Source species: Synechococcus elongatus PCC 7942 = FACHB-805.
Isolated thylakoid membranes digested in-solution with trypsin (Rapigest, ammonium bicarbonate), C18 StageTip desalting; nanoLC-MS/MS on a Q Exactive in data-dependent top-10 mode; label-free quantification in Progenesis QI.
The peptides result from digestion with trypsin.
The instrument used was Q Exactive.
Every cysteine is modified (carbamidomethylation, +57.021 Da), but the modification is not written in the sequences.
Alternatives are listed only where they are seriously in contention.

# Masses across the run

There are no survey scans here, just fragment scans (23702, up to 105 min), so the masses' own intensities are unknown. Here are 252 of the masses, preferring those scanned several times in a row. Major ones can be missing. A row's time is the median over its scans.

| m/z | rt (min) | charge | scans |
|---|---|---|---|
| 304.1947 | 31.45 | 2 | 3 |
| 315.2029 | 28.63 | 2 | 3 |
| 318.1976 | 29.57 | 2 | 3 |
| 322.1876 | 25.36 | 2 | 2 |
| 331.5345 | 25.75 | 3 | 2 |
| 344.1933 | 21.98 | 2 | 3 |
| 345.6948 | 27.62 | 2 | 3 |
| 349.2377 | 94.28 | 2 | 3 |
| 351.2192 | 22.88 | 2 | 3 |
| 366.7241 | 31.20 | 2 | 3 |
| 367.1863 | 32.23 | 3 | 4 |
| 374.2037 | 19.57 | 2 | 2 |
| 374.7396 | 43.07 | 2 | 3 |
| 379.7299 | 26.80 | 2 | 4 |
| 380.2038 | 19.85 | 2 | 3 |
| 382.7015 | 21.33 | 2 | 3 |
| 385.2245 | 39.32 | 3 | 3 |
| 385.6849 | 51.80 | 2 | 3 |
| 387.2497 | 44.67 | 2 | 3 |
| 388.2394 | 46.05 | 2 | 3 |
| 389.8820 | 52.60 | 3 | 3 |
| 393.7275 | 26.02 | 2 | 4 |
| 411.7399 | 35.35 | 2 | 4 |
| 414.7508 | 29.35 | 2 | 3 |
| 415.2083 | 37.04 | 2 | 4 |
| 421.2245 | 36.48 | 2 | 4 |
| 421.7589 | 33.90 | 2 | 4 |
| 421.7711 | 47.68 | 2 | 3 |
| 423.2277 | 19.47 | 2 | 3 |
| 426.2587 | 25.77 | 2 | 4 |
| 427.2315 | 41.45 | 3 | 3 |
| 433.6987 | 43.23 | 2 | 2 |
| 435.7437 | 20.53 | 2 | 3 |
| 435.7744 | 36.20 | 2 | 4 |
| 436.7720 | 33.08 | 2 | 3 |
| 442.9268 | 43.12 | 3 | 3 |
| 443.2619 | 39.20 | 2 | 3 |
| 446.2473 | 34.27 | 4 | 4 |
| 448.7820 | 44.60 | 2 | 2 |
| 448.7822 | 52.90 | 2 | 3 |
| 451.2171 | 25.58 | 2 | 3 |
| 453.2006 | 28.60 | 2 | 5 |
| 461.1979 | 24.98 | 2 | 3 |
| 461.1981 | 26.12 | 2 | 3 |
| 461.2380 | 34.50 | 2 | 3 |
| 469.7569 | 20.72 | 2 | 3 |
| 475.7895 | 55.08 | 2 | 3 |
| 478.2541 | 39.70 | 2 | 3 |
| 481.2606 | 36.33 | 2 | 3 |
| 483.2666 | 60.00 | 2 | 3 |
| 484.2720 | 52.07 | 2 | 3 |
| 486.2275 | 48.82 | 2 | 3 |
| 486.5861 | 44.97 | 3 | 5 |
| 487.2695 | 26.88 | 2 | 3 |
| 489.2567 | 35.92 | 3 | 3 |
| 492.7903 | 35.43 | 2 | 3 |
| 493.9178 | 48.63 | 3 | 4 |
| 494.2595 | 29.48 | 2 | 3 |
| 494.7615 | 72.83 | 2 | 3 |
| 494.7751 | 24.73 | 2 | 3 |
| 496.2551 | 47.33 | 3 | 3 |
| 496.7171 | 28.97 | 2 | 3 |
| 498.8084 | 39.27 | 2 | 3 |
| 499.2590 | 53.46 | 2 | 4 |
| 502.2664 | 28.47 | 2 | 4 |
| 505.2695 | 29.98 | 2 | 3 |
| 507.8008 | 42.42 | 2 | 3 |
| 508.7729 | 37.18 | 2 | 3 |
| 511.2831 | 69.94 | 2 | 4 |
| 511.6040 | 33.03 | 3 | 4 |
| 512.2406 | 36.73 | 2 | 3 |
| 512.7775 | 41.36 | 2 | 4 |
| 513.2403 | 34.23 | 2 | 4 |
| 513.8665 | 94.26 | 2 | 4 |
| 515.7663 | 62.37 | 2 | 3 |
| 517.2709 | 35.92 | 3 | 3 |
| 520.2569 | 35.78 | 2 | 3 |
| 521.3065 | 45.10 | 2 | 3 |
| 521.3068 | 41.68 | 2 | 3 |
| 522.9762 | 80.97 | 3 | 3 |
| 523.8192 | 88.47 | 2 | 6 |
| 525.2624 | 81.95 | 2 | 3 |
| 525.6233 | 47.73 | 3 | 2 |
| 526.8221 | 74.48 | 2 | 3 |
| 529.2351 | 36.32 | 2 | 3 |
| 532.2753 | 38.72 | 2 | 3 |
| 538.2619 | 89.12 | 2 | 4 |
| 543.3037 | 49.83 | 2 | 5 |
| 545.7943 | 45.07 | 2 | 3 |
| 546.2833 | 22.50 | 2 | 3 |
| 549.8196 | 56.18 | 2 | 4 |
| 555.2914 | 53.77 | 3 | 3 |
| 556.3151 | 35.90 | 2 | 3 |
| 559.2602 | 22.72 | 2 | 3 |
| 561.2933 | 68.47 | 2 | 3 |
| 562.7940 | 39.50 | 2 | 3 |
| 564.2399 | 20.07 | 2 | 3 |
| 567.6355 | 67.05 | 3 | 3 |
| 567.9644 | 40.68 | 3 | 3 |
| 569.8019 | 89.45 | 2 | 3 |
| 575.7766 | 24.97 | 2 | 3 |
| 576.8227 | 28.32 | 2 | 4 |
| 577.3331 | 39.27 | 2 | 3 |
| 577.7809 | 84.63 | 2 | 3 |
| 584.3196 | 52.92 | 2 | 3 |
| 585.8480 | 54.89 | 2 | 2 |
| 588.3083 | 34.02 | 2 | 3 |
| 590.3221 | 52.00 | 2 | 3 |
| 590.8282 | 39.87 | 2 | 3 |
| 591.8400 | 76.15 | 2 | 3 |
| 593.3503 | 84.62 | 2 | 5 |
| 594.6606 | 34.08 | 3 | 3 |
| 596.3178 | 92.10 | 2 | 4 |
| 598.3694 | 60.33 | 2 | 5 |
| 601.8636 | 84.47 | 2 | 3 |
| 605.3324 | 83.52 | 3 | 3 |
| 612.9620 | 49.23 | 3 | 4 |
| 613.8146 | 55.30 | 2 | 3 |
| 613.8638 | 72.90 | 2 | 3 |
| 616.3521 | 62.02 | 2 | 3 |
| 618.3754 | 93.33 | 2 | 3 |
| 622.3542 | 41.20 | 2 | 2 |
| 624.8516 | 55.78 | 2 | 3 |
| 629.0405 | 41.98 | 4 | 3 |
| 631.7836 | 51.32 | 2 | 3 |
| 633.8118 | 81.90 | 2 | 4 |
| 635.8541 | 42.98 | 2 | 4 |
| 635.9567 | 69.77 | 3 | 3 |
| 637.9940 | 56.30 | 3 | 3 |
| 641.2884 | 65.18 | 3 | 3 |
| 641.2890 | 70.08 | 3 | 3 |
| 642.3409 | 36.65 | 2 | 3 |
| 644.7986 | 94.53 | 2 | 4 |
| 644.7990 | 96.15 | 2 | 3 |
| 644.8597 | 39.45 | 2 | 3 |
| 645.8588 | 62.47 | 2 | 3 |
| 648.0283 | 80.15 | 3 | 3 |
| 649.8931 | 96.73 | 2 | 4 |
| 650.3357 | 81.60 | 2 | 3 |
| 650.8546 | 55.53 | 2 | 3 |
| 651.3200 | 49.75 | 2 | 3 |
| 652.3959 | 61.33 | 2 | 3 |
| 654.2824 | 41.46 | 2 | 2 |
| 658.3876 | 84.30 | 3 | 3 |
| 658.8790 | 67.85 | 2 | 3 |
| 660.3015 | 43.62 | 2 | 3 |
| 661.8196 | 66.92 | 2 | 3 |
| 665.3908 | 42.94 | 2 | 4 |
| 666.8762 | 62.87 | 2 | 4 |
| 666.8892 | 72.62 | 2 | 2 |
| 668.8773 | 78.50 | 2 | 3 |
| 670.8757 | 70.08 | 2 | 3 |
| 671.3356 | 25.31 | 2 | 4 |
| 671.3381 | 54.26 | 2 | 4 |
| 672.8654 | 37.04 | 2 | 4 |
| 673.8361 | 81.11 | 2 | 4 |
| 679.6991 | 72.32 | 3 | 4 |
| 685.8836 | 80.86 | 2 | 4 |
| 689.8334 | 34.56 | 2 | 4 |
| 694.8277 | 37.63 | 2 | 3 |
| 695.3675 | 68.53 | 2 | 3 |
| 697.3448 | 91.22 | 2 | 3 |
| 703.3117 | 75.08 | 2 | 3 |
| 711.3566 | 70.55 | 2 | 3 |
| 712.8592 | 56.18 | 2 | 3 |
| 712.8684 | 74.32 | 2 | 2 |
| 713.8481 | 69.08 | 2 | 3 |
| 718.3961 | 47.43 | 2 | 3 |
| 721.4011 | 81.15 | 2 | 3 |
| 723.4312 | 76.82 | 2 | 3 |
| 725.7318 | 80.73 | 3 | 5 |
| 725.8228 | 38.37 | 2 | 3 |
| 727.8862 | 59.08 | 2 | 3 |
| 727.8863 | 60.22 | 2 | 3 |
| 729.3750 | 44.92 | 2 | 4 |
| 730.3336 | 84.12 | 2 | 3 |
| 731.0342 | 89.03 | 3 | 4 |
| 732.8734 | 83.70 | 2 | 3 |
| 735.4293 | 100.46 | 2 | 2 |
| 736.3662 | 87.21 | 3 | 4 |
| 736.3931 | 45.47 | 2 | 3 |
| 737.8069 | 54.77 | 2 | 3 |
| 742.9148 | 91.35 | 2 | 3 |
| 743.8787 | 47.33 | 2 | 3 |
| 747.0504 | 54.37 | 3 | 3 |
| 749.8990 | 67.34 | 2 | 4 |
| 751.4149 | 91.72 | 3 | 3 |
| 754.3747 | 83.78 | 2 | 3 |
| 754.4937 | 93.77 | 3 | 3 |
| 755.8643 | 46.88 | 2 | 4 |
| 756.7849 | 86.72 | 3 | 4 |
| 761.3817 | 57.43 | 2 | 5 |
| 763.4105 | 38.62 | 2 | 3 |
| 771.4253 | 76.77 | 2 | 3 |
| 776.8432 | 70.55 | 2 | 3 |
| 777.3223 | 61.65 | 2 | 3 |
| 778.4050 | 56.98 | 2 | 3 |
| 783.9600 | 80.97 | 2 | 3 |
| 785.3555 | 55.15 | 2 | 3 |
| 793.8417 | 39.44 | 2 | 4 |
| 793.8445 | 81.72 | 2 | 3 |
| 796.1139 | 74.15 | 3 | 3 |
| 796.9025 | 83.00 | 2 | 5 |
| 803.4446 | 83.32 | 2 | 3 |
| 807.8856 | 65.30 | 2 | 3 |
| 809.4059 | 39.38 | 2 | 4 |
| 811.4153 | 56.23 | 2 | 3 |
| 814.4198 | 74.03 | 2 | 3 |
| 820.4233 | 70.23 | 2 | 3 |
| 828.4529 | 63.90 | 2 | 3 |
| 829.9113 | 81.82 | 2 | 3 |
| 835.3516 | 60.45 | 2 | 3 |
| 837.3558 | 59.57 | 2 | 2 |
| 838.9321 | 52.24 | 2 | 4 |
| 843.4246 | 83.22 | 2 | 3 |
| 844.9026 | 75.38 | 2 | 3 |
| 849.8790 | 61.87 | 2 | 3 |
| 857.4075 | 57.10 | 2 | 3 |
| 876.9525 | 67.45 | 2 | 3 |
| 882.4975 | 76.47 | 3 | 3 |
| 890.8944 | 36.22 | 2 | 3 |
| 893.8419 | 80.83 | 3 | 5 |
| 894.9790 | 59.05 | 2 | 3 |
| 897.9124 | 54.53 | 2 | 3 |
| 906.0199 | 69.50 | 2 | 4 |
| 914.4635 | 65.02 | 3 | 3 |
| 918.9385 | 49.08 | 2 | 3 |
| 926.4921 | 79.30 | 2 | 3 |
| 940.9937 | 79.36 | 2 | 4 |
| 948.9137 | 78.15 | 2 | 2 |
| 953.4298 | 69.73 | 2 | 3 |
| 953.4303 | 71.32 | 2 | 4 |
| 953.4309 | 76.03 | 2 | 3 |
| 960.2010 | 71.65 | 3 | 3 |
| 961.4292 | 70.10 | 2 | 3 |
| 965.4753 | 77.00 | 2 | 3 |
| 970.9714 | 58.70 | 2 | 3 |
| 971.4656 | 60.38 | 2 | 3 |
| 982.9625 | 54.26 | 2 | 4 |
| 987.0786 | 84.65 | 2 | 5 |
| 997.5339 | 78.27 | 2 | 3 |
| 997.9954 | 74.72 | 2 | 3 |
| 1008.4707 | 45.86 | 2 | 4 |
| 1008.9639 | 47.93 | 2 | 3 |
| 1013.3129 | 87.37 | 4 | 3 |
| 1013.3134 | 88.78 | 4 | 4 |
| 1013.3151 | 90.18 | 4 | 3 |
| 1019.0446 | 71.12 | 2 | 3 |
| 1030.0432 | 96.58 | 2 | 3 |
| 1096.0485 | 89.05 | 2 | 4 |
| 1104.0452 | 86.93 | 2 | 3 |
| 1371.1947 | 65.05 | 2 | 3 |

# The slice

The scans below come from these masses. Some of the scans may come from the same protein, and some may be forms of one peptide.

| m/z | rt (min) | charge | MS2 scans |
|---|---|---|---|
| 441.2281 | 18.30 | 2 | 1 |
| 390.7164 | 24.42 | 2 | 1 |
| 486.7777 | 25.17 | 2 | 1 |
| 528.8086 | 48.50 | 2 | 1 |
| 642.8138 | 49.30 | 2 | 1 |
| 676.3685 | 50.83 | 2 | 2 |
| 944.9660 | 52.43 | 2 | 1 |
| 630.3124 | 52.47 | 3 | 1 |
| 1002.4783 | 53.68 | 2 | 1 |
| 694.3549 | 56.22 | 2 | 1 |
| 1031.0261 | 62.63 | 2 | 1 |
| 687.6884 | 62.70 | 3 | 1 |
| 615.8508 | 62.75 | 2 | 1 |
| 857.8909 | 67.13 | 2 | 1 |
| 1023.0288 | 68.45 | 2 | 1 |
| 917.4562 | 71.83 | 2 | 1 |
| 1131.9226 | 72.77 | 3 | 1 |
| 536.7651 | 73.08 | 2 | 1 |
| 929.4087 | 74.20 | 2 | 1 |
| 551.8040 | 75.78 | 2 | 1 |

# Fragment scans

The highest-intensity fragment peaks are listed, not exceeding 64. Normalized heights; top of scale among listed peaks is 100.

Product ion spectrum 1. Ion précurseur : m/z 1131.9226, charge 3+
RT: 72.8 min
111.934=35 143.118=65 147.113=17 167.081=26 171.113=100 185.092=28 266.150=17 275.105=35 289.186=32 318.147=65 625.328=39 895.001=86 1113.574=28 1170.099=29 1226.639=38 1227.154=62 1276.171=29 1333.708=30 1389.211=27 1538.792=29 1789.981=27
Peak labels: 147.113 (y1); 289.186 (y3); 895.001 (y16^2+); 1170.099 (y21^2+); 1276.171 (y23^2+); 1538.792 (y28^2+); 171.113 (b2); 318.147 (b3); 1333.708 (y12-H2O); 143.118 (a2); 167.081 (int(PS-H2O)); 185.092 (int(PS)); 625.328 (int(PSVQNV))
Peptide: AVM(ox)PSVQNVLNGTYDPLARPVFIYVSEQAAK [90%]
Protein: Protein SphX (sphX, P39665)

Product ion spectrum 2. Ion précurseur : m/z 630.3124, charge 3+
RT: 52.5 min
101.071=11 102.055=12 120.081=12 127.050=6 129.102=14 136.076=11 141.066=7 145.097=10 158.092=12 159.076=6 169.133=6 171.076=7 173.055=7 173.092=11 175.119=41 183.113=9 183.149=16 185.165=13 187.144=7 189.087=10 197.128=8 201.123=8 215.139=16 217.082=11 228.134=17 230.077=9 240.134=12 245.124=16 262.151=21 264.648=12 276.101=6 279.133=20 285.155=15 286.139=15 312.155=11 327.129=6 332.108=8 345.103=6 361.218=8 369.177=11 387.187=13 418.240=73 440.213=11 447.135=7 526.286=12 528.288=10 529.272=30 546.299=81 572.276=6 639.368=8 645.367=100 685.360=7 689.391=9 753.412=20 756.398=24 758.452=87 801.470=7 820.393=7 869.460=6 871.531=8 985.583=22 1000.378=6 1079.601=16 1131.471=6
Peak labels: 175.119 (y1); 262.151 (y2); 361.218 (y3); 418.240 (y4); 546.299 (y5); 645.367 (y6); 758.452 (y7); 871.531 (y8); 985.583 (y9); 173.055 (b2); 286.139 (b3); 387.187 (b4); 1131.471 (b11); 158.092 (y1-NH3); 245.124 (y2-NH3); 528.288 (y5-H2O); 529.272 (y5-NH3); 264.648 (y5-H2O^2+); 369.177 (b4-H2O); 440.213 (b5-H2O); 1000.378 (b10-H2O); 141.066 (int(AS-H2O)); 145.097 (int(TA-CO)); 159.076 (int(AS)); 173.092 (int(TA)); 187.144 (int(LT-CO)); 189.087 (int(SE-CO)); 197.128 (int(LT-H2O)); 215.139 (int(LT)); 217.082 (int(SE)); 228.134 (int(NI)); 230.077 (int(DN)); 285.155 (int(VQG)); 332.108 (int(SED)); 345.103 (int(DDN)); 447.135 (int(SEDD)); 101.071 (imm(Q)); 102.055 (imm(E))
Peptide: GDLTASEDDNILVQGVSR [99%]
Protein: Protein SphX (sphX, P39665)

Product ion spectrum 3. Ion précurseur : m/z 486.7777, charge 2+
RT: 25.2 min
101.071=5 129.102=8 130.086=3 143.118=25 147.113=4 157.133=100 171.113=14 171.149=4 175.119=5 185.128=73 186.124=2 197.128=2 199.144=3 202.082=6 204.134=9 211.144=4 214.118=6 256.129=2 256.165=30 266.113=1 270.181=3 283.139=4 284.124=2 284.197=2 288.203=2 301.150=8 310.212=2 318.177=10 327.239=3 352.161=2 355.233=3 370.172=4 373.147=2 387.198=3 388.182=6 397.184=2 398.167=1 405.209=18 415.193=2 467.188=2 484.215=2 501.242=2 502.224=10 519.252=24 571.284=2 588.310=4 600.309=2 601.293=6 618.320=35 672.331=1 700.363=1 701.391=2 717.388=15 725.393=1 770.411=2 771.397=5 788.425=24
Peak labels: 147.113 (y1); 204.134 (y2); 318.177 (y3); 405.209 (y4); 519.252 (y5); 618.320 (y6); 717.388 (y7); 788.425 (y8); 185.128 (b2); 256.165 (b3); 355.233 (b4); 129.102 (y1-H2O); 130.086 (y1-NH3); 186.124 (y2-H2O); 301.150 (y3-NH3); 387.198 (y4-H2O); 388.182 (y4-NH3); 501.242 (y5-H2O); 502.224 (y5-NH3); 600.309 (y6-H2O); 601.293 (y6-NH3); 700.363 (y7-NH3); 770.411 (y8-H2O); 771.397 (y8-NH3); 157.133 (a2); 327.239 (a4); 143.118 (int(AV-CO)); 171.113 (int(AV)); 171.149 (int(VV-CO)); 199.144 (int(VV)); 202.082 (int(NS)); 214.118 (int(VN)); 270.181 (int(AVV)); 284.197 (int(LAV)); 373.147 (int(NSNG)); 415.193 (int(VNSN))
Peptide: ALAVVNSNGK [99%]
Protein: Protein SphX (sphX, P39665)

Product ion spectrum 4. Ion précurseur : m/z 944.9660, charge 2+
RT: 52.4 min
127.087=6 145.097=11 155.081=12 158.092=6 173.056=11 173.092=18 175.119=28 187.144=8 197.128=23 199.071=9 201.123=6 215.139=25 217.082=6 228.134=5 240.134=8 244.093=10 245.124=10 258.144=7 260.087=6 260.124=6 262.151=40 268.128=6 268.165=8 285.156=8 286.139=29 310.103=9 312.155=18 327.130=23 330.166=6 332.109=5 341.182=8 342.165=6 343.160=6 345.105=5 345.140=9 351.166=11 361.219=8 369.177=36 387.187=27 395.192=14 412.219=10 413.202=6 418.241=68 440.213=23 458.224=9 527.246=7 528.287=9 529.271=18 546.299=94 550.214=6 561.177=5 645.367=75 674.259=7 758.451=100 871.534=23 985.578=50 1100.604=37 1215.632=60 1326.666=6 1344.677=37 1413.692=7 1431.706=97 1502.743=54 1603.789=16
The same neutral mass as scan 2, in a different charge state and at about the same time. The peaks in common include that scan's y2, y3, y4, y5, y6, y7, y8 and y9.
Peak labels: 175.119 (y1); 262.151 (y2); 361.219 (y3); 418.241 (y4); 546.299 (y5); 645.367 (y6); 758.451 (y7); 871.534 (y8); 985.578 (y9); 1100.604 (y10); 1215.632 (y11); 1344.677 (y12); 1431.706 (y13); 1502.743 (y14); 1603.789 (y15); 173.056 (b2); 286.139 (b3); 387.187 (b4); 458.224 (b5); 158.092 (y1-NH3); 245.124 (y2-NH3); 528.287 (y5-H2O); 529.271 (y5-NH3); 1326.666 (y12-H2O); 1413.692 (y13-H2O); 268.128 (b3-H2O); 369.177 (b4-H2O); 440.213 (b5-H2O); 527.246 (b6-H2O); 258.144 (a3); 145.097 (int(TA-CO)); 155.081 (int(TA-H2O)); 173.092 (int(TA)); 187.144 (int(LT-CO)); 197.128 (int(LT-H2O)); 199.071 (int(SE-H2O)); 215.139 (int(LT)); 217.082 (int(SE)); 228.134 (int(NI)); 260.124 (int(TAS)); 285.156 (int(VQG)); 312.155 (int(DLT-H2O)); 330.166 (int(DLT)); 332.109 (int(SED)); 343.160 (int(DNI)); 345.105 (int(DDN))
Peptide: GDLTASEDDNILVQGVSR [99%]
Protein: Protein SphX (sphX, P39665)

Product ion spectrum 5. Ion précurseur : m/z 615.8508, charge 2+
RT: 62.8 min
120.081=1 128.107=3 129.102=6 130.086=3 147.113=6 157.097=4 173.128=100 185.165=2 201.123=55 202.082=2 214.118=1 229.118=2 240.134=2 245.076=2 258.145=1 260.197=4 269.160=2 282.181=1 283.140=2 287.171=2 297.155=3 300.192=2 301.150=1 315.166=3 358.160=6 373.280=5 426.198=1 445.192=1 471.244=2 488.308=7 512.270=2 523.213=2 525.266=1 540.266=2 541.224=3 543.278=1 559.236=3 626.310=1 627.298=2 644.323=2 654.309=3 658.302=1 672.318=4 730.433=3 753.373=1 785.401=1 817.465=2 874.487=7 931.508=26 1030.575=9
Peak labels: 147.113 (y1); 260.197 (y2); 373.280 (y3); 488.308 (y4); 730.433 (y6); 817.465 (y7); 874.487 (y8); 931.508 (y9); 1030.575 (y10); 201.123 (b2); 300.192 (b3); 129.102 (y1-H2O); 130.086 (y1-NH3); 282.181 (b3-H2O); 173.128 (a2); 157.097 (int(VG)); 202.082 (int(GGS)); 214.118 (int(VGG)); 229.118 (int(DL)); 240.134 (int(GSI-H2O)); 245.076 (int(ED)); 258.145 (int(GSI)); 301.150 (int(VGGS)); 315.166 (int(GGSI)); 358.160 (int(IED)); 445.192 (int(SIED)); 471.244 (int(IEDL))
Peptide: SLVGGSIEDLLK [99%]
Protein: Protein SphX (sphX, P39665)

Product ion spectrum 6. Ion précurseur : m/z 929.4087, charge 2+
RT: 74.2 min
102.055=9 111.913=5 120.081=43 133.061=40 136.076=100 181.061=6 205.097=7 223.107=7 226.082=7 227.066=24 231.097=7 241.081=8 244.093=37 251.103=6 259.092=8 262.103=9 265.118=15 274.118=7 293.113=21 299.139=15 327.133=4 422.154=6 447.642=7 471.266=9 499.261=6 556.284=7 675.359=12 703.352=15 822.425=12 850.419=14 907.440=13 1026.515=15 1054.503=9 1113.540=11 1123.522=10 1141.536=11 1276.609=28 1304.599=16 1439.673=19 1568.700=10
Peak labels: 133.061 (y1); 262.103 (y2); 499.261 (b5); 556.284 (b6); 703.352 (b7); 850.419 (b8); 907.440 (b9); 1054.503 (b10); 1141.536 (b11); 1304.599 (b12); 244.093 (y2-H2O); 1123.522 (b11-H2O); 471.266 (a5); 675.359 (a7); 822.425 (a8); 1026.515 (a10); 1113.540 (a11); 1276.609 (a12); 205.097 (int(GF)); 223.107 (int(SY-CO)); 231.097 (int(EE-CO)); 241.081 (int(EE-H2O)); 251.103 (int(SY)); 259.092 (int(EE)); 265.118 (int(YE-CO)); 293.113 (int(YE)); 299.139 (int(YY-CO)); 327.133 (int(YY)); 422.154 (int(YEE)); 102.055 (imm(E)); 120.081 (imm(F)); 136.076 (imm(Y))
Peptide: DRGGIGFFGFSYYEEN [99%]
Protein: Protein SphX (sphX, P39665)

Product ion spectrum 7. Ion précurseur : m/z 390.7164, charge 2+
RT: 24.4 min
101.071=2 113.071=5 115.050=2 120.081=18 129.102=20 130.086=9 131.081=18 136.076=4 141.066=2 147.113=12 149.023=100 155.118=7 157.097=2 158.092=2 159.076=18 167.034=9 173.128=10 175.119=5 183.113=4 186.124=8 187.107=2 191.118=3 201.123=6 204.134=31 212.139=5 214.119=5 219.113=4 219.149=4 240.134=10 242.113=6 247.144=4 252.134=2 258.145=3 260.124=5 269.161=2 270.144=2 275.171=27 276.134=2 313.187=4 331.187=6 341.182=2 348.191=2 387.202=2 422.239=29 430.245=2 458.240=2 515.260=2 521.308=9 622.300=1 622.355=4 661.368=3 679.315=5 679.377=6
Peak labels: 147.113 (y1); 204.134 (y2); 275.171 (y3); 422.239 (y4); 521.308 (y5); 622.355 (y6); 679.377 (y7); 159.076 (b2); 260.124 (b3); 129.102 (y1-H2O); 130.086 (y1-NH3); 186.124 (y2-H2O); 187.107 (y2-NH3); 258.145 (y3-NH3); 661.368 (y7-H2O); 331.187 (y7-H2O^2+); 141.066 (b2-H2O); 242.113 (b3-H2O); 341.182 (b4-H2O); 131.081 (a2); 173.128 (int(TV-CO)); 183.113 (int(TV-H2O)); 191.118 (int(FA-CO)); 201.123 (int(TV)); 219.113 (int(FA)); 219.149 (int(VF-CO)); 247.144 (int(VF)); 276.134 (int(FAG)); 348.191 (int(TVF)); 120.081 (imm(F))
Peptide: TGTVFAGK [99%]
Protein: Protein SphX (sphX, P39665)

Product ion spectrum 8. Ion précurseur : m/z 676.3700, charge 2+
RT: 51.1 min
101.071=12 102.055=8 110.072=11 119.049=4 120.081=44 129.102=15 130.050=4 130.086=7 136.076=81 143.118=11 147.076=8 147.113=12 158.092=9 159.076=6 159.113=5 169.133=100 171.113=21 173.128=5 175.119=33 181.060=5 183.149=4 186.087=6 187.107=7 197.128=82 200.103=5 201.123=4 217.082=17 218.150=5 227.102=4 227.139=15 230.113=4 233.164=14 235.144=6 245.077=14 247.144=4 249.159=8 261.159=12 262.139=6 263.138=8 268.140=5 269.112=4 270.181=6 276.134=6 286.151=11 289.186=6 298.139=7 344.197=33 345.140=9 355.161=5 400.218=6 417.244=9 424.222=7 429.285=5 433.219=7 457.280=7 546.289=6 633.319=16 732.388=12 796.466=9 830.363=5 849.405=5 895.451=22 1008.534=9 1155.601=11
Peak labels: 147.113 (y1); 218.150 (y2); 289.186 (y3); 417.244 (y4); 546.289 (y5); 633.319 (y6); 732.388 (y7); 895.451 (y8); 1008.534 (y9); 1155.601 (y10); 197.128 (b2); 344.197 (b3); 457.280 (b4); 129.102 (y1-H2O); 130.086 (y1-NH3); 201.123 (y2-NH3); 400.218 (y4-NH3); 169.133 (a2); 429.285 (a4); 159.113 (int(VS-CO)); 187.107 (int(VS)); 200.103 (int(QA)); 217.082 (int(SE)); 233.164 (int(FI-CO)); 235.144 (int(YV-CO)); 247.144 (int(VF)); 261.159 (int(FI)); 263.138 (int(YV)); 345.140 (int(SEQ)); 424.222 (int(FIY)); 101.071 (imm(Q)); 102.055 (imm(E)); 120.081 (imm(F)); 136.076 (imm(Y))
Peptide: PVFIYVSEQAAK [99%]
Protein: Protein SphX (sphX, P39665)

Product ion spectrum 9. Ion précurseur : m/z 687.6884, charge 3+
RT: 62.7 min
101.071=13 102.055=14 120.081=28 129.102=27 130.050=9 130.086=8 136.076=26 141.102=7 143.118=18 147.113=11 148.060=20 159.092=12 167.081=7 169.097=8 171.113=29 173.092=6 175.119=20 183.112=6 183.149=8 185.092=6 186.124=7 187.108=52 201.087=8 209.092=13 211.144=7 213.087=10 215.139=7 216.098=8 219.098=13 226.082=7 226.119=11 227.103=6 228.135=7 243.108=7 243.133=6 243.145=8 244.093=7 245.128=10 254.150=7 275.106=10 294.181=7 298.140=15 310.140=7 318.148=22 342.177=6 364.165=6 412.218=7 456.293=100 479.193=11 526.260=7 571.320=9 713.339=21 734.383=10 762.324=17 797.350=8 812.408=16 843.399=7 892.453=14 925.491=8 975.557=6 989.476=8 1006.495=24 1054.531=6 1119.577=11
Peak labels: 175.119 (y1); 456.293 (y4); 571.320 (y5); 734.383 (y6); 892.453 (y8); 1006.495 (y9); 1119.577 (y10); 171.113 (b2); 318.148 (b3); 843.399 (b8); 989.476 (y9-NH3); 254.150 (b3-CH4SO); 143.118 (a2); 342.177 (int(VQN)); 412.218 (int(PSVQ)); 526.260 (int(PSVQN)); 101.071 (imm(Q)); 136.076 (imm(Y))
Peptide: AVM(ox)PSVQNVLNGTYDPLAR [99%]
Protein: Protein SphX (sphX, P39665)

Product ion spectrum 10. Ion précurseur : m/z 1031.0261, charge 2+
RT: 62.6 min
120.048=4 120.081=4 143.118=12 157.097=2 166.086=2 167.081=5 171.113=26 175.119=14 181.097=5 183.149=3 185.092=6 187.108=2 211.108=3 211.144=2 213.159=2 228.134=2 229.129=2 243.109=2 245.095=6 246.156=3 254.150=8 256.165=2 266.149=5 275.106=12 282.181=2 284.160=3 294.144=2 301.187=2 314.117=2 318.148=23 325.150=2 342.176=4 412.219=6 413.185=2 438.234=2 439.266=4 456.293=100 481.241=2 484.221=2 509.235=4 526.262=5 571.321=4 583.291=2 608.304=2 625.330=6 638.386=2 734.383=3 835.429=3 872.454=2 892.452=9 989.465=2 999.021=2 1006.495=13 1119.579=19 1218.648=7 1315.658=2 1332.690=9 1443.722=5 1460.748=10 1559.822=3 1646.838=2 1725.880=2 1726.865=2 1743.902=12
Same neutral mass as scan 9, at another charge and at about the same time. The peaks in common include scan 9's b3, y1, y4, y5, y6, y8, y9 and y10.
Peak labels: 175.119 (y1); 246.156 (y2); 456.293 (y4); 571.321 (y5); 734.383 (y6); 835.429 (y7); 892.452 (y8); 1006.495 (y9); 1119.579 (y10); 1218.648 (y11); 1332.690 (y12); 1460.748 (y13); 1559.822 (y14); 1646.838 (y15); 1743.902 (y16); 872.454 (y16^2+); 171.113 (b2); 318.148 (b3); 229.129 (y2-NH3); 439.266 (y4-NH3); 989.465 (y9-NH3); 1315.658 (y12-NH3); 1443.722 (y13-NH3); 1725.880 (y16-H2O); 1726.865 (y16-NH3); 254.150 (b3-CH4SO); 438.234 (b5-CH4SO); 484.221 (b5-H2O); 583.291 (b6-H2O); 143.118 (a2); 999.021 (precursor-CH4SO^2+); 157.097 (int(PS-CO)); 167.081 (int(PS-H2O)); 183.149 (int(PL-CO)); 185.092 (int(PS)); 187.108 (int(SV)); 211.144 (int(PL)); 213.159 (int(VL)); 228.134 (int(VQ)); 243.109 (int(QN)); 245.095 (int(M(ox)P)); 266.149 (int(PSV-H2O)); 282.181 (int(PLA)); 284.160 (int(PSV)); 342.176 (int(VQN)); 412.219 (int(PSVQ)); 526.262 (int(PSVQN)); 625.330 (int(PSVQNV))
Peptide: AVM(ox)PSVQNVLNGTYDPLAR [99%]
Protein: Protein SphX (sphX, P39665)

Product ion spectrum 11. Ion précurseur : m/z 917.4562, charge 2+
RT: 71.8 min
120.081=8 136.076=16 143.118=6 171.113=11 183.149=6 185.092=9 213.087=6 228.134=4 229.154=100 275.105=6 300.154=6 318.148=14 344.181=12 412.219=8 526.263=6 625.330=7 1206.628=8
Against scan 10, this peptide measures about 227.14 Da lighter. Recurring here: that scan's b2 and b3. Moved by the same mass: scan 10's y4 to 229.154 (y2 here), y5 to 344.181 (y3 here).
Peak labels: 229.154 (y2); 344.181 (y3); 171.113 (b2); 318.148 (b3); 143.118 (a2); 185.092 (int(PS)); 213.087 (int(DP)); 228.134 (int(VQ)); 412.219 (int(PSVQ)); 526.263 (int(PSVQN)); 625.330 (int(PSVQNV)); 136.076 (imm(Y))
Peptide: AVM(ox)PSVQNVLNGTYDPL [85%]
Protein: Protein SphX (sphX, P39665)

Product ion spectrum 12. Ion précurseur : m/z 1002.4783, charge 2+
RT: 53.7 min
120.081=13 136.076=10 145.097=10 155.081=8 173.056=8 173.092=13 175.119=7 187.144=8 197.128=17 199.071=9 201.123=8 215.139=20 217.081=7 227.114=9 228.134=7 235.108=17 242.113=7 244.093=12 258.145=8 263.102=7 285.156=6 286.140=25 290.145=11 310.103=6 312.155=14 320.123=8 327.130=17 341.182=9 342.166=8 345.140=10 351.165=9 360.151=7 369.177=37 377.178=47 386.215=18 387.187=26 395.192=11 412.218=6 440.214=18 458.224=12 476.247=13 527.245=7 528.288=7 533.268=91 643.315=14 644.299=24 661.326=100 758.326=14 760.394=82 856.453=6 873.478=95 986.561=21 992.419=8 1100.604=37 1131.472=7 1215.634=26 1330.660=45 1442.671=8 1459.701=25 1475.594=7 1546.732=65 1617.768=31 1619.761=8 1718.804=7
Relative to scan 4, this peptide measures about 115.02 Da heavier. The peaks in common include that scan's b2, b3, b4 and b5. Moved by the same mass: scan 4's y1 to 290.145 (y2 here), y2 to 377.178 (y3 here), y3 to 476.247 (y4 here), y4 to 533.268 (y5 here), y5 to 661.326 (y6 here).
Peak labels: 290.145 (y2); 377.178 (y3); 476.247 (y4); 533.268 (y5); 661.326 (y6); 760.394 (y7); 873.478 (y8); 986.561 (y9); 1100.604 (y10); 1215.634 (y11); 1330.660 (y12); 1459.701 (y13); 1546.732 (y14); 1617.768 (y15); 1718.804 (y16); 173.056 (b2); 286.140 (b3); 387.187 (b4); 458.224 (b5); 1131.472 (b11); 360.151 (y3-NH3); 643.315 (y6-H2O); 644.299 (y6-NH3); 856.453 (y8-NH3); 1442.671 (y13-NH3); 369.177 (b4-H2O); 440.214 (b5-H2O); 527.245 (b6-H2O); 258.145 (a3); 145.097 (int(TA-CO)); 155.081 (int(TA-H2O)); 173.092 (int(TA)); 187.144 (int(LT-CO)); 197.128 (int(LT-H2O)); 199.071 (int(SE-H2O)); 215.139 (int(LT)); 217.081 (int(SE)); 228.134 (int(NI)); 285.156 (int(VQG))
Peptide: GDLTASEDDNILVQGVSRD [99%]
Protein: Protein SphX (sphX, P39665)

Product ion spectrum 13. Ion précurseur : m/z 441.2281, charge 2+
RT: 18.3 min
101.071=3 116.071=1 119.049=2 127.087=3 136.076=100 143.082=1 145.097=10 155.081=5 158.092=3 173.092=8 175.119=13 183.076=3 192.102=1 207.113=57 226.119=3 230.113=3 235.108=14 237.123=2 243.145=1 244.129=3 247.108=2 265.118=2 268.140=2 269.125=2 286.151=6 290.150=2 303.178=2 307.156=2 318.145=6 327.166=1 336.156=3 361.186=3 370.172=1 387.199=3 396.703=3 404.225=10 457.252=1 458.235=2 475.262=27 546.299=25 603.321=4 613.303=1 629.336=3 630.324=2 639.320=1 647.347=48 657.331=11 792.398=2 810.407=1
Peak labels: 175.119 (y1); 303.178 (y2); 404.225 (y3); 475.262 (y4); 546.299 (y5); 647.347 (y6); 810.407 (y7); 235.108 (b2); 336.156 (b3); 158.092 (y1-NH3); 286.151 (y2-NH3); 387.199 (y3-NH3); 457.252 (y4-H2O); 458.235 (y4-NH3); 629.336 (y6-H2O); 630.324 (y6-NH3); 792.398 (y7-H2O); 396.703 (y7-H2O^2+); 318.145 (b3-H2O); 207.113 (a2); 143.082 (int(AA)); 145.097 (int(TA-CO)); 155.081 (int(TA-H2O)); 173.092 (int(TA)); 226.119 (int(TAA-H2O)); 230.113 (int(TQ)); 237.123 (int(YT-CO)); 244.129 (int(TAA)); 247.108 (int(YT-H2O)); 265.118 (int(YT)); 101.071 (imm(Q)); 136.076 (imm(Y))
Peptide: AYTAATQR [99%]
Protein: Protein SphX (sphX, P39665)

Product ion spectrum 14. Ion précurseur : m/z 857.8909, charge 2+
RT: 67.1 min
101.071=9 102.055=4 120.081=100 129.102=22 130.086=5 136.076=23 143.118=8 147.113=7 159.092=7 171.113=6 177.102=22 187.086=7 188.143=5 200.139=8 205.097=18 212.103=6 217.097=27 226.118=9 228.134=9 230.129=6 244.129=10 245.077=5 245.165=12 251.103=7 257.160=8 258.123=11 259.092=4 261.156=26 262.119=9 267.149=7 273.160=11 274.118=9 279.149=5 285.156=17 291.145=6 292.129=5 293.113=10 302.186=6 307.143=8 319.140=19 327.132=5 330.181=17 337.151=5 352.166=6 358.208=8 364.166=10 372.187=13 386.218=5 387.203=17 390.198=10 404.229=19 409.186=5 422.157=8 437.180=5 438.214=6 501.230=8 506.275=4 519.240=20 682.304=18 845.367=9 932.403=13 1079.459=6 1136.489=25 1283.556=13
Peak labels: 147.113 (y1); 261.156 (y2); 390.198 (y3); 519.240 (y4); 682.304 (y5); 845.367 (y6); 932.403 (y7); 1079.459 (y8); 1136.489 (y9); 1283.556 (y10); 228.134 (b3); 285.156 (b4); 129.102 (y1-H2O); 130.086 (y1-NH3); 244.129 (y2-NH3); 372.187 (y3-H2O); 501.230 (y4-H2O); 267.149 (b4-H2O); 200.139 (a3); 257.160 (a4); 143.118 (int(GI-CO)); 171.113 (int(GI)); 177.102 (int(GF-CO)); 205.097 (int(GF)); 251.103 (int(SY)); 259.092 (int(EE)); 274.118 (int(GFS-H2O)); 292.129 (int(GFS)); 293.113 (int(YE)); 327.132 (int(YY)); 352.166 (int(GFF)); 409.186 (int(GFFG)); 422.157 (int(YEE)); 102.055 (imm(E)); 120.081 (imm(F)); 136.076 (imm(Y))
Peptide: GGIGFFGFSYYEENK [99%]
Protein: Protein SphX (sphX, P39665)

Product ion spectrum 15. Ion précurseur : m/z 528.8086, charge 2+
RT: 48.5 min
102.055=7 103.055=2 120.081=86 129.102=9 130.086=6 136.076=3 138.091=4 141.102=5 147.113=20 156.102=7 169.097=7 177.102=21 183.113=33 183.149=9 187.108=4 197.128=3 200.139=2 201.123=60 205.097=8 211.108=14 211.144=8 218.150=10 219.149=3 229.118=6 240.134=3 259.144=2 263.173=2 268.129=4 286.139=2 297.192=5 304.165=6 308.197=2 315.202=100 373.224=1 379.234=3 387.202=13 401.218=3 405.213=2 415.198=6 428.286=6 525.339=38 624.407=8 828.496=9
Peak labels: 147.113 (y1); 218.150 (y2); 315.202 (y3); 428.286 (y4); 525.339 (y5); 263.173 (y5^2+); 624.407 (y6); 828.496 (y8); 229.118 (b2); 286.139 (b3); 129.102 (y1-H2O); 130.086 (y1-NH3); 200.139 (y2-H2O); 297.192 (y3-H2O); 211.108 (b2-H2O); 268.129 (b3-H2O); 415.198 (b4-H2O); 102.055 (a1); 201.123 (a2); 141.102 (int(PA-CO)); 169.097 (int(PA)); 177.102 (int(GF-CO)); 183.149 (int(PL-CO)); 197.128 (int(VP)); 205.097 (int(GF)); 211.144 (int(PL)); 304.165 (int(VGF)); 308.197 (int(PLP)); 379.234 (int(PLPA)); 401.218 (int(GFVP)); 120.081 (imm(F))
Peptide: EVGFVPLPAK [99%]
Protein: Protein SphX (sphX, P39665)

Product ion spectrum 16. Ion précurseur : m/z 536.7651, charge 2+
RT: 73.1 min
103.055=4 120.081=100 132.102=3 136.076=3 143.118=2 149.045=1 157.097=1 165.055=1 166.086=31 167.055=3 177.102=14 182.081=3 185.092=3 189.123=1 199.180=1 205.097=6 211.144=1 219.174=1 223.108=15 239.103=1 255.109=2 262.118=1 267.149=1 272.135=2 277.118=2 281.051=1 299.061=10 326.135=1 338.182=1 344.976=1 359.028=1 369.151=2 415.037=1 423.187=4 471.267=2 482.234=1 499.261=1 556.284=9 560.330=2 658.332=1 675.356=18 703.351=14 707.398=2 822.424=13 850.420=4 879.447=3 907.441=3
Relative to scan 6, the neutral mass is about 785.29 Da lighter. Recurring here: scan 6's b5, b6, b7, b8 and b9.
Peak labels: 166.086 (y1); 223.108 (y2); 272.135 (b2); 499.261 (b5); 556.284 (b6); 703.351 (b7); 850.420 (b8); 907.441 (b9); 205.097 (y2-H2O); 255.109 (b2-NH3); 369.151 (b4-NH3); 482.234 (b5-NH3); 471.267 (a5); 675.356 (a7); 822.424 (a8); 879.447 (a9); 120.081 (imm(F))
Peptide: DRGGIGFFGF [99%]
Protein: Protein SphX (sphX, P39665)

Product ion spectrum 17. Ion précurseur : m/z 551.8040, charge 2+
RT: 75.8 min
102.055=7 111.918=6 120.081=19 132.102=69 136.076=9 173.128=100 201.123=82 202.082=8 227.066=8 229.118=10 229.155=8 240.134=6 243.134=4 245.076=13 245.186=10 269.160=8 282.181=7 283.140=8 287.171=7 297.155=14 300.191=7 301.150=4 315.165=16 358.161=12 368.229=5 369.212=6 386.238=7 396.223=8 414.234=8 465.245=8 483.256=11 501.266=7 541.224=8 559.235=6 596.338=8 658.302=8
Relative to scan 5, this peptide measures about 128.09 Da lighter. Shared peaks include that scan's b2 and b3. Moved by the same mass: scan 5's y2 to 132.102 (y1 here), y3 to 245.186 (y2 here).
Peak labels: 132.102 (y1); 245.186 (y2); 201.123 (b2); 300.191 (b3); 414.234 (b5); 501.266 (b6); 282.181 (b3-H2O); 396.223 (b5-H2O); 483.256 (b6-H2O); 596.338 (b7-H2O); 173.128 (a2); 386.238 (a5); 202.082 (int(GGS)); 227.066 (int(ED-H2O)); 229.118 (int(DL)); 243.134 (int(IE)); 245.076 (int(ED)); 301.150 (int(VGGS)); 315.165 (int(GGSI)); 358.161 (int(IED)); 102.055 (imm(E))
Peptide: SLVGGSIEDLL [99%]
Protein: Protein SphX (sphX, P39665)

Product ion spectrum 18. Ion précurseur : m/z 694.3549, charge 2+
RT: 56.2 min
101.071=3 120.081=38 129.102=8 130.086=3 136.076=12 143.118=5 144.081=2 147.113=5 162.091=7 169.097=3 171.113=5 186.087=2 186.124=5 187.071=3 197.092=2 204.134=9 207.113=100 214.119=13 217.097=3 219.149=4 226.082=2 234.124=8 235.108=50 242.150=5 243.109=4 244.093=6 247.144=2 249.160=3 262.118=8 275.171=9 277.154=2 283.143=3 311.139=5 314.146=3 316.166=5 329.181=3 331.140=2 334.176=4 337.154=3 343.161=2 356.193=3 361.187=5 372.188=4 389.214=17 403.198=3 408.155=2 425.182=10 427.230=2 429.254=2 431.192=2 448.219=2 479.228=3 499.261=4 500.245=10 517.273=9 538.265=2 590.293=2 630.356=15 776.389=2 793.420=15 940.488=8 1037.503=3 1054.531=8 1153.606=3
Peak labels: 147.113 (y1); 204.134 (y2); 275.171 (y3); 389.214 (y4); 517.273 (y5); 630.356 (y6); 793.420 (y7); 940.488 (y8); 1054.531 (y9); 1153.606 (y10); 235.108 (b2); 334.176 (b3); 448.219 (b4); 129.102 (y1-H2O); 130.086 (y1-NH3); 186.124 (y2-H2O); 372.188 (y4-NH3); 500.245 (y5-NH3); 776.389 (y7-NH3); 1037.503 (y9-NH3); 217.097 (b2-H2O); 316.166 (b3-H2O); 431.192 (b4-NH3); 207.113 (a2); 186.087 (int(NA)); 214.119 (int(VN)); 219.149 (int(FV-CO)); 234.124 (int(NF-CO)); 242.150 (int(LQ)); 243.109 (int(QN)); 247.144 (int(FV)); 249.160 (int(YL-CO)); 262.118 (int(NF)); 277.154 (int(YL)); 283.143 (int(FY-CO)); 311.139 (int(FY)); 314.146 (int(QNA)); 356.193 (int(LQN)); 361.187 (int(FVN)); 425.182 (int(NFY)); 427.230 (int(LQNA)); 538.265 (int(NFYL)); 101.071 (imm(Q)); 120.081 (imm(F)); 136.076 (imm(Y))
Peptide: SFVNFYLQNAGK [99%]
Protein: Protein SphX (sphX, P39665)

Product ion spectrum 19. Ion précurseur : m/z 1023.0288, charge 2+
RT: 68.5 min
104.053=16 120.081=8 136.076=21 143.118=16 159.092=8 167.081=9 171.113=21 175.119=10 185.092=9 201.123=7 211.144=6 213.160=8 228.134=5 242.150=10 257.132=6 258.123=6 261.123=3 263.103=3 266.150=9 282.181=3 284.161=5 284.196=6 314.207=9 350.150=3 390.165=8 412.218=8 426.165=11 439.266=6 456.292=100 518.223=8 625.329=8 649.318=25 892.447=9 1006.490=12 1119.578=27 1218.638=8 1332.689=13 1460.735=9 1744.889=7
Compared with scan 10, this peptide measures about 15.99 Da lighter. Recurring here: that scan's y1, y4, y8, y9, y10, y11, y12 and y13.
Peak labels: 175.119 (y1); 456.292 (y4); 892.447 (y8); 1006.490 (y9); 1119.578 (y10); 1218.638 (y11); 1332.689 (y12); 1460.735 (y13); 171.113 (b2); 439.266 (y4-NH3); 143.118 (a2); 167.081 (int(PS-H2O)); 185.092 (int(PS)); 211.144 (int(PL)); 213.160 (int(VL)); 228.134 (int(VQ)); 266.150 (int(PSV-H2O)); 282.181 (int(PLA)); 284.161 (int(PSV)); 412.218 (int(PSVQ)); 625.329 (int(PSVQNV)); 104.053 (imm(M)); 136.076 (imm(Y))
Peptide: AVMPSVQNVLNGTYDPLAR [99%]
Protein: Protein SphX (sphX, P39665)

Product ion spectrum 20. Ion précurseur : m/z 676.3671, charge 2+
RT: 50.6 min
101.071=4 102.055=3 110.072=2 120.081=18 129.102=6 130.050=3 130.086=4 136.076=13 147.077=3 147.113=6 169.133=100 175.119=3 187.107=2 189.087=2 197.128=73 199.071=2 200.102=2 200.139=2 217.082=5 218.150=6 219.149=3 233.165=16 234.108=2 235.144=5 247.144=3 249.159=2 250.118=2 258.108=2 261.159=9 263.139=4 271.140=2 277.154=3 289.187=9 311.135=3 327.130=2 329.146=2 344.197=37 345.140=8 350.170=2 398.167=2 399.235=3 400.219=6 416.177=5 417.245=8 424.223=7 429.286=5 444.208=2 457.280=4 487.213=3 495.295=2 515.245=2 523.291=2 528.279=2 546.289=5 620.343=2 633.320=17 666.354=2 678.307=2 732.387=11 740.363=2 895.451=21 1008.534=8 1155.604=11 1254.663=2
The same precursor as scan 8 and at about the same time. Recurring here: scan 8's y3, y4, y5, y6, y7, y8, y9 and y10.
Peak labels: 147.113 (y1); 218.150 (y2); 289.187 (y3); 417.245 (y4); 546.289 (y5); 633.320 (y6); 732.387 (y7); 895.451 (y8); 1008.534 (y9); 1155.604 (y10); 1254.663 (y11); 197.128 (b2); 344.197 (b3); 457.280 (b4); 620.343 (b5); 129.102 (y1-H2O); 130.086 (y1-NH3); 200.139 (y2-H2O); 399.235 (y4-H2O); 400.219 (y4-NH3); 528.279 (y5-H2O); 169.133 (a2); 429.286 (a4); 187.107 (int(VS)); 189.087 (int(SE-CO)); 199.071 (int(SE-H2O)); 200.102 (int(QA)); 217.082 (int(SE)); 219.149 (int(VF-CO)); 233.165 (int(FI-CO)); 235.144 (int(YV-CO)); 247.144 (int(VF)); 249.159 (int(IY-CO)); 258.108 (int(EQ)); 261.159 (int(FI)); 263.139 (int(YV)); 271.140 (int(QAA)); 277.154 (int(IY)); 311.135 (int(EQA-H2O)); 327.130 (int(SEQ-H2O)); 329.146 (int(EQA)); 345.140 (int(SEQ)); 350.170 (int(YVS)); 416.177 (int(SEQA)); 424.223 (int(FIY)); 444.208 (int(VSEQ)); 523.291 (int(VFIY)); 101.071 (imm(Q)); 102.055 (imm(E)); 120.081 (imm(F)); 136.076 (imm(Y))
Peptide: PVFIYVSEQAAK [99%]
Protein: Protein SphX (sphX, P39665)

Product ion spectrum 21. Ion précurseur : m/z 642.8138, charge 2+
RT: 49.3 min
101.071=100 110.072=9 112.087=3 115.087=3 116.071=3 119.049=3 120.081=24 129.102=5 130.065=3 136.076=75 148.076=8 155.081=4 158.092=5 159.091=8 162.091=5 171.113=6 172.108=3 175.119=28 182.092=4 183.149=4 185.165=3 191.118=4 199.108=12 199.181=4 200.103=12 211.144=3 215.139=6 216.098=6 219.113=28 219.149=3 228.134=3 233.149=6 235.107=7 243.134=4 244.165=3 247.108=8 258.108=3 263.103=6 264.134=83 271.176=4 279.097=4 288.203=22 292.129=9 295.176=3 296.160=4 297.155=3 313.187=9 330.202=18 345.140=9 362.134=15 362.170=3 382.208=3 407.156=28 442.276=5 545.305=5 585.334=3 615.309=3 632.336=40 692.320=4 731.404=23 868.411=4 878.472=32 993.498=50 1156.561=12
Peak labels: -
Peptide: unidentified

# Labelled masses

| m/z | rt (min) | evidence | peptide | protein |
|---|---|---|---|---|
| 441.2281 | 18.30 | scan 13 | AYTAATQR | sphX |
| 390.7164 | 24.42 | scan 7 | TGTVFAGK | sphX |
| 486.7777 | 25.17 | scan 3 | ALAVVNSNGK | sphX |
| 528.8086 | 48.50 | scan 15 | EVGFVPLPAK | sphX |
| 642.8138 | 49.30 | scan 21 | unknown | - |
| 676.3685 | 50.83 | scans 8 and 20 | PVFIYVSEQAAK | sphX |
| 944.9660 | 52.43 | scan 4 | GDLTASEDDNILVQGVSR | sphX |
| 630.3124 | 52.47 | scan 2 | GDLTASEDDNILVQGVSR | sphX |
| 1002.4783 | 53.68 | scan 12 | GDLTASEDDNILVQGVSRD | sphX |
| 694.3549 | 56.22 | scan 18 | SFVNFYLQNAGK | sphX |
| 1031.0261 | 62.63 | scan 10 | AVM(ox)PSVQNVLNGTYDPLAR | sphX |
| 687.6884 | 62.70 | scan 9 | AVM(ox)PSVQNVLNGTYDPLAR | sphX |
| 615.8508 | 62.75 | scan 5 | SLVGGSIEDLLK | sphX |
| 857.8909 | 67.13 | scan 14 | GGIGFFGFSYYEENK | sphX |
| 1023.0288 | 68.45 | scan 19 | AVMPSVQNVLNGTYDPLAR | sphX |
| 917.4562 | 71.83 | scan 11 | AVM(ox)PSVQNVLNGTYDPL | sphX |
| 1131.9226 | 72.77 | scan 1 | AVM(ox)PSVQNVLNGTYDPLARPVFIYVSEQAAK | sphX |
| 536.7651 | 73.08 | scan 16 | DRGGIGFFGF | sphX |
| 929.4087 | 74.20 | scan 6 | DRGGIGFFGFSYYEEN | sphX |
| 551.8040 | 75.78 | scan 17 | SLVGGSIEDLL | sphX |

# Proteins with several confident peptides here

- Scans 1, 2, 3, 4, 5, 6, 7, 8, 9, 10, 11, 12, 13, 14, 15, 16, 17, 18, 19 and 20: 16 peptides of Protein SphX (sphX, P39665). These scans cover residues 190-224, 229-269, 275-286, 290-307 and 313-332 of its 337 residues.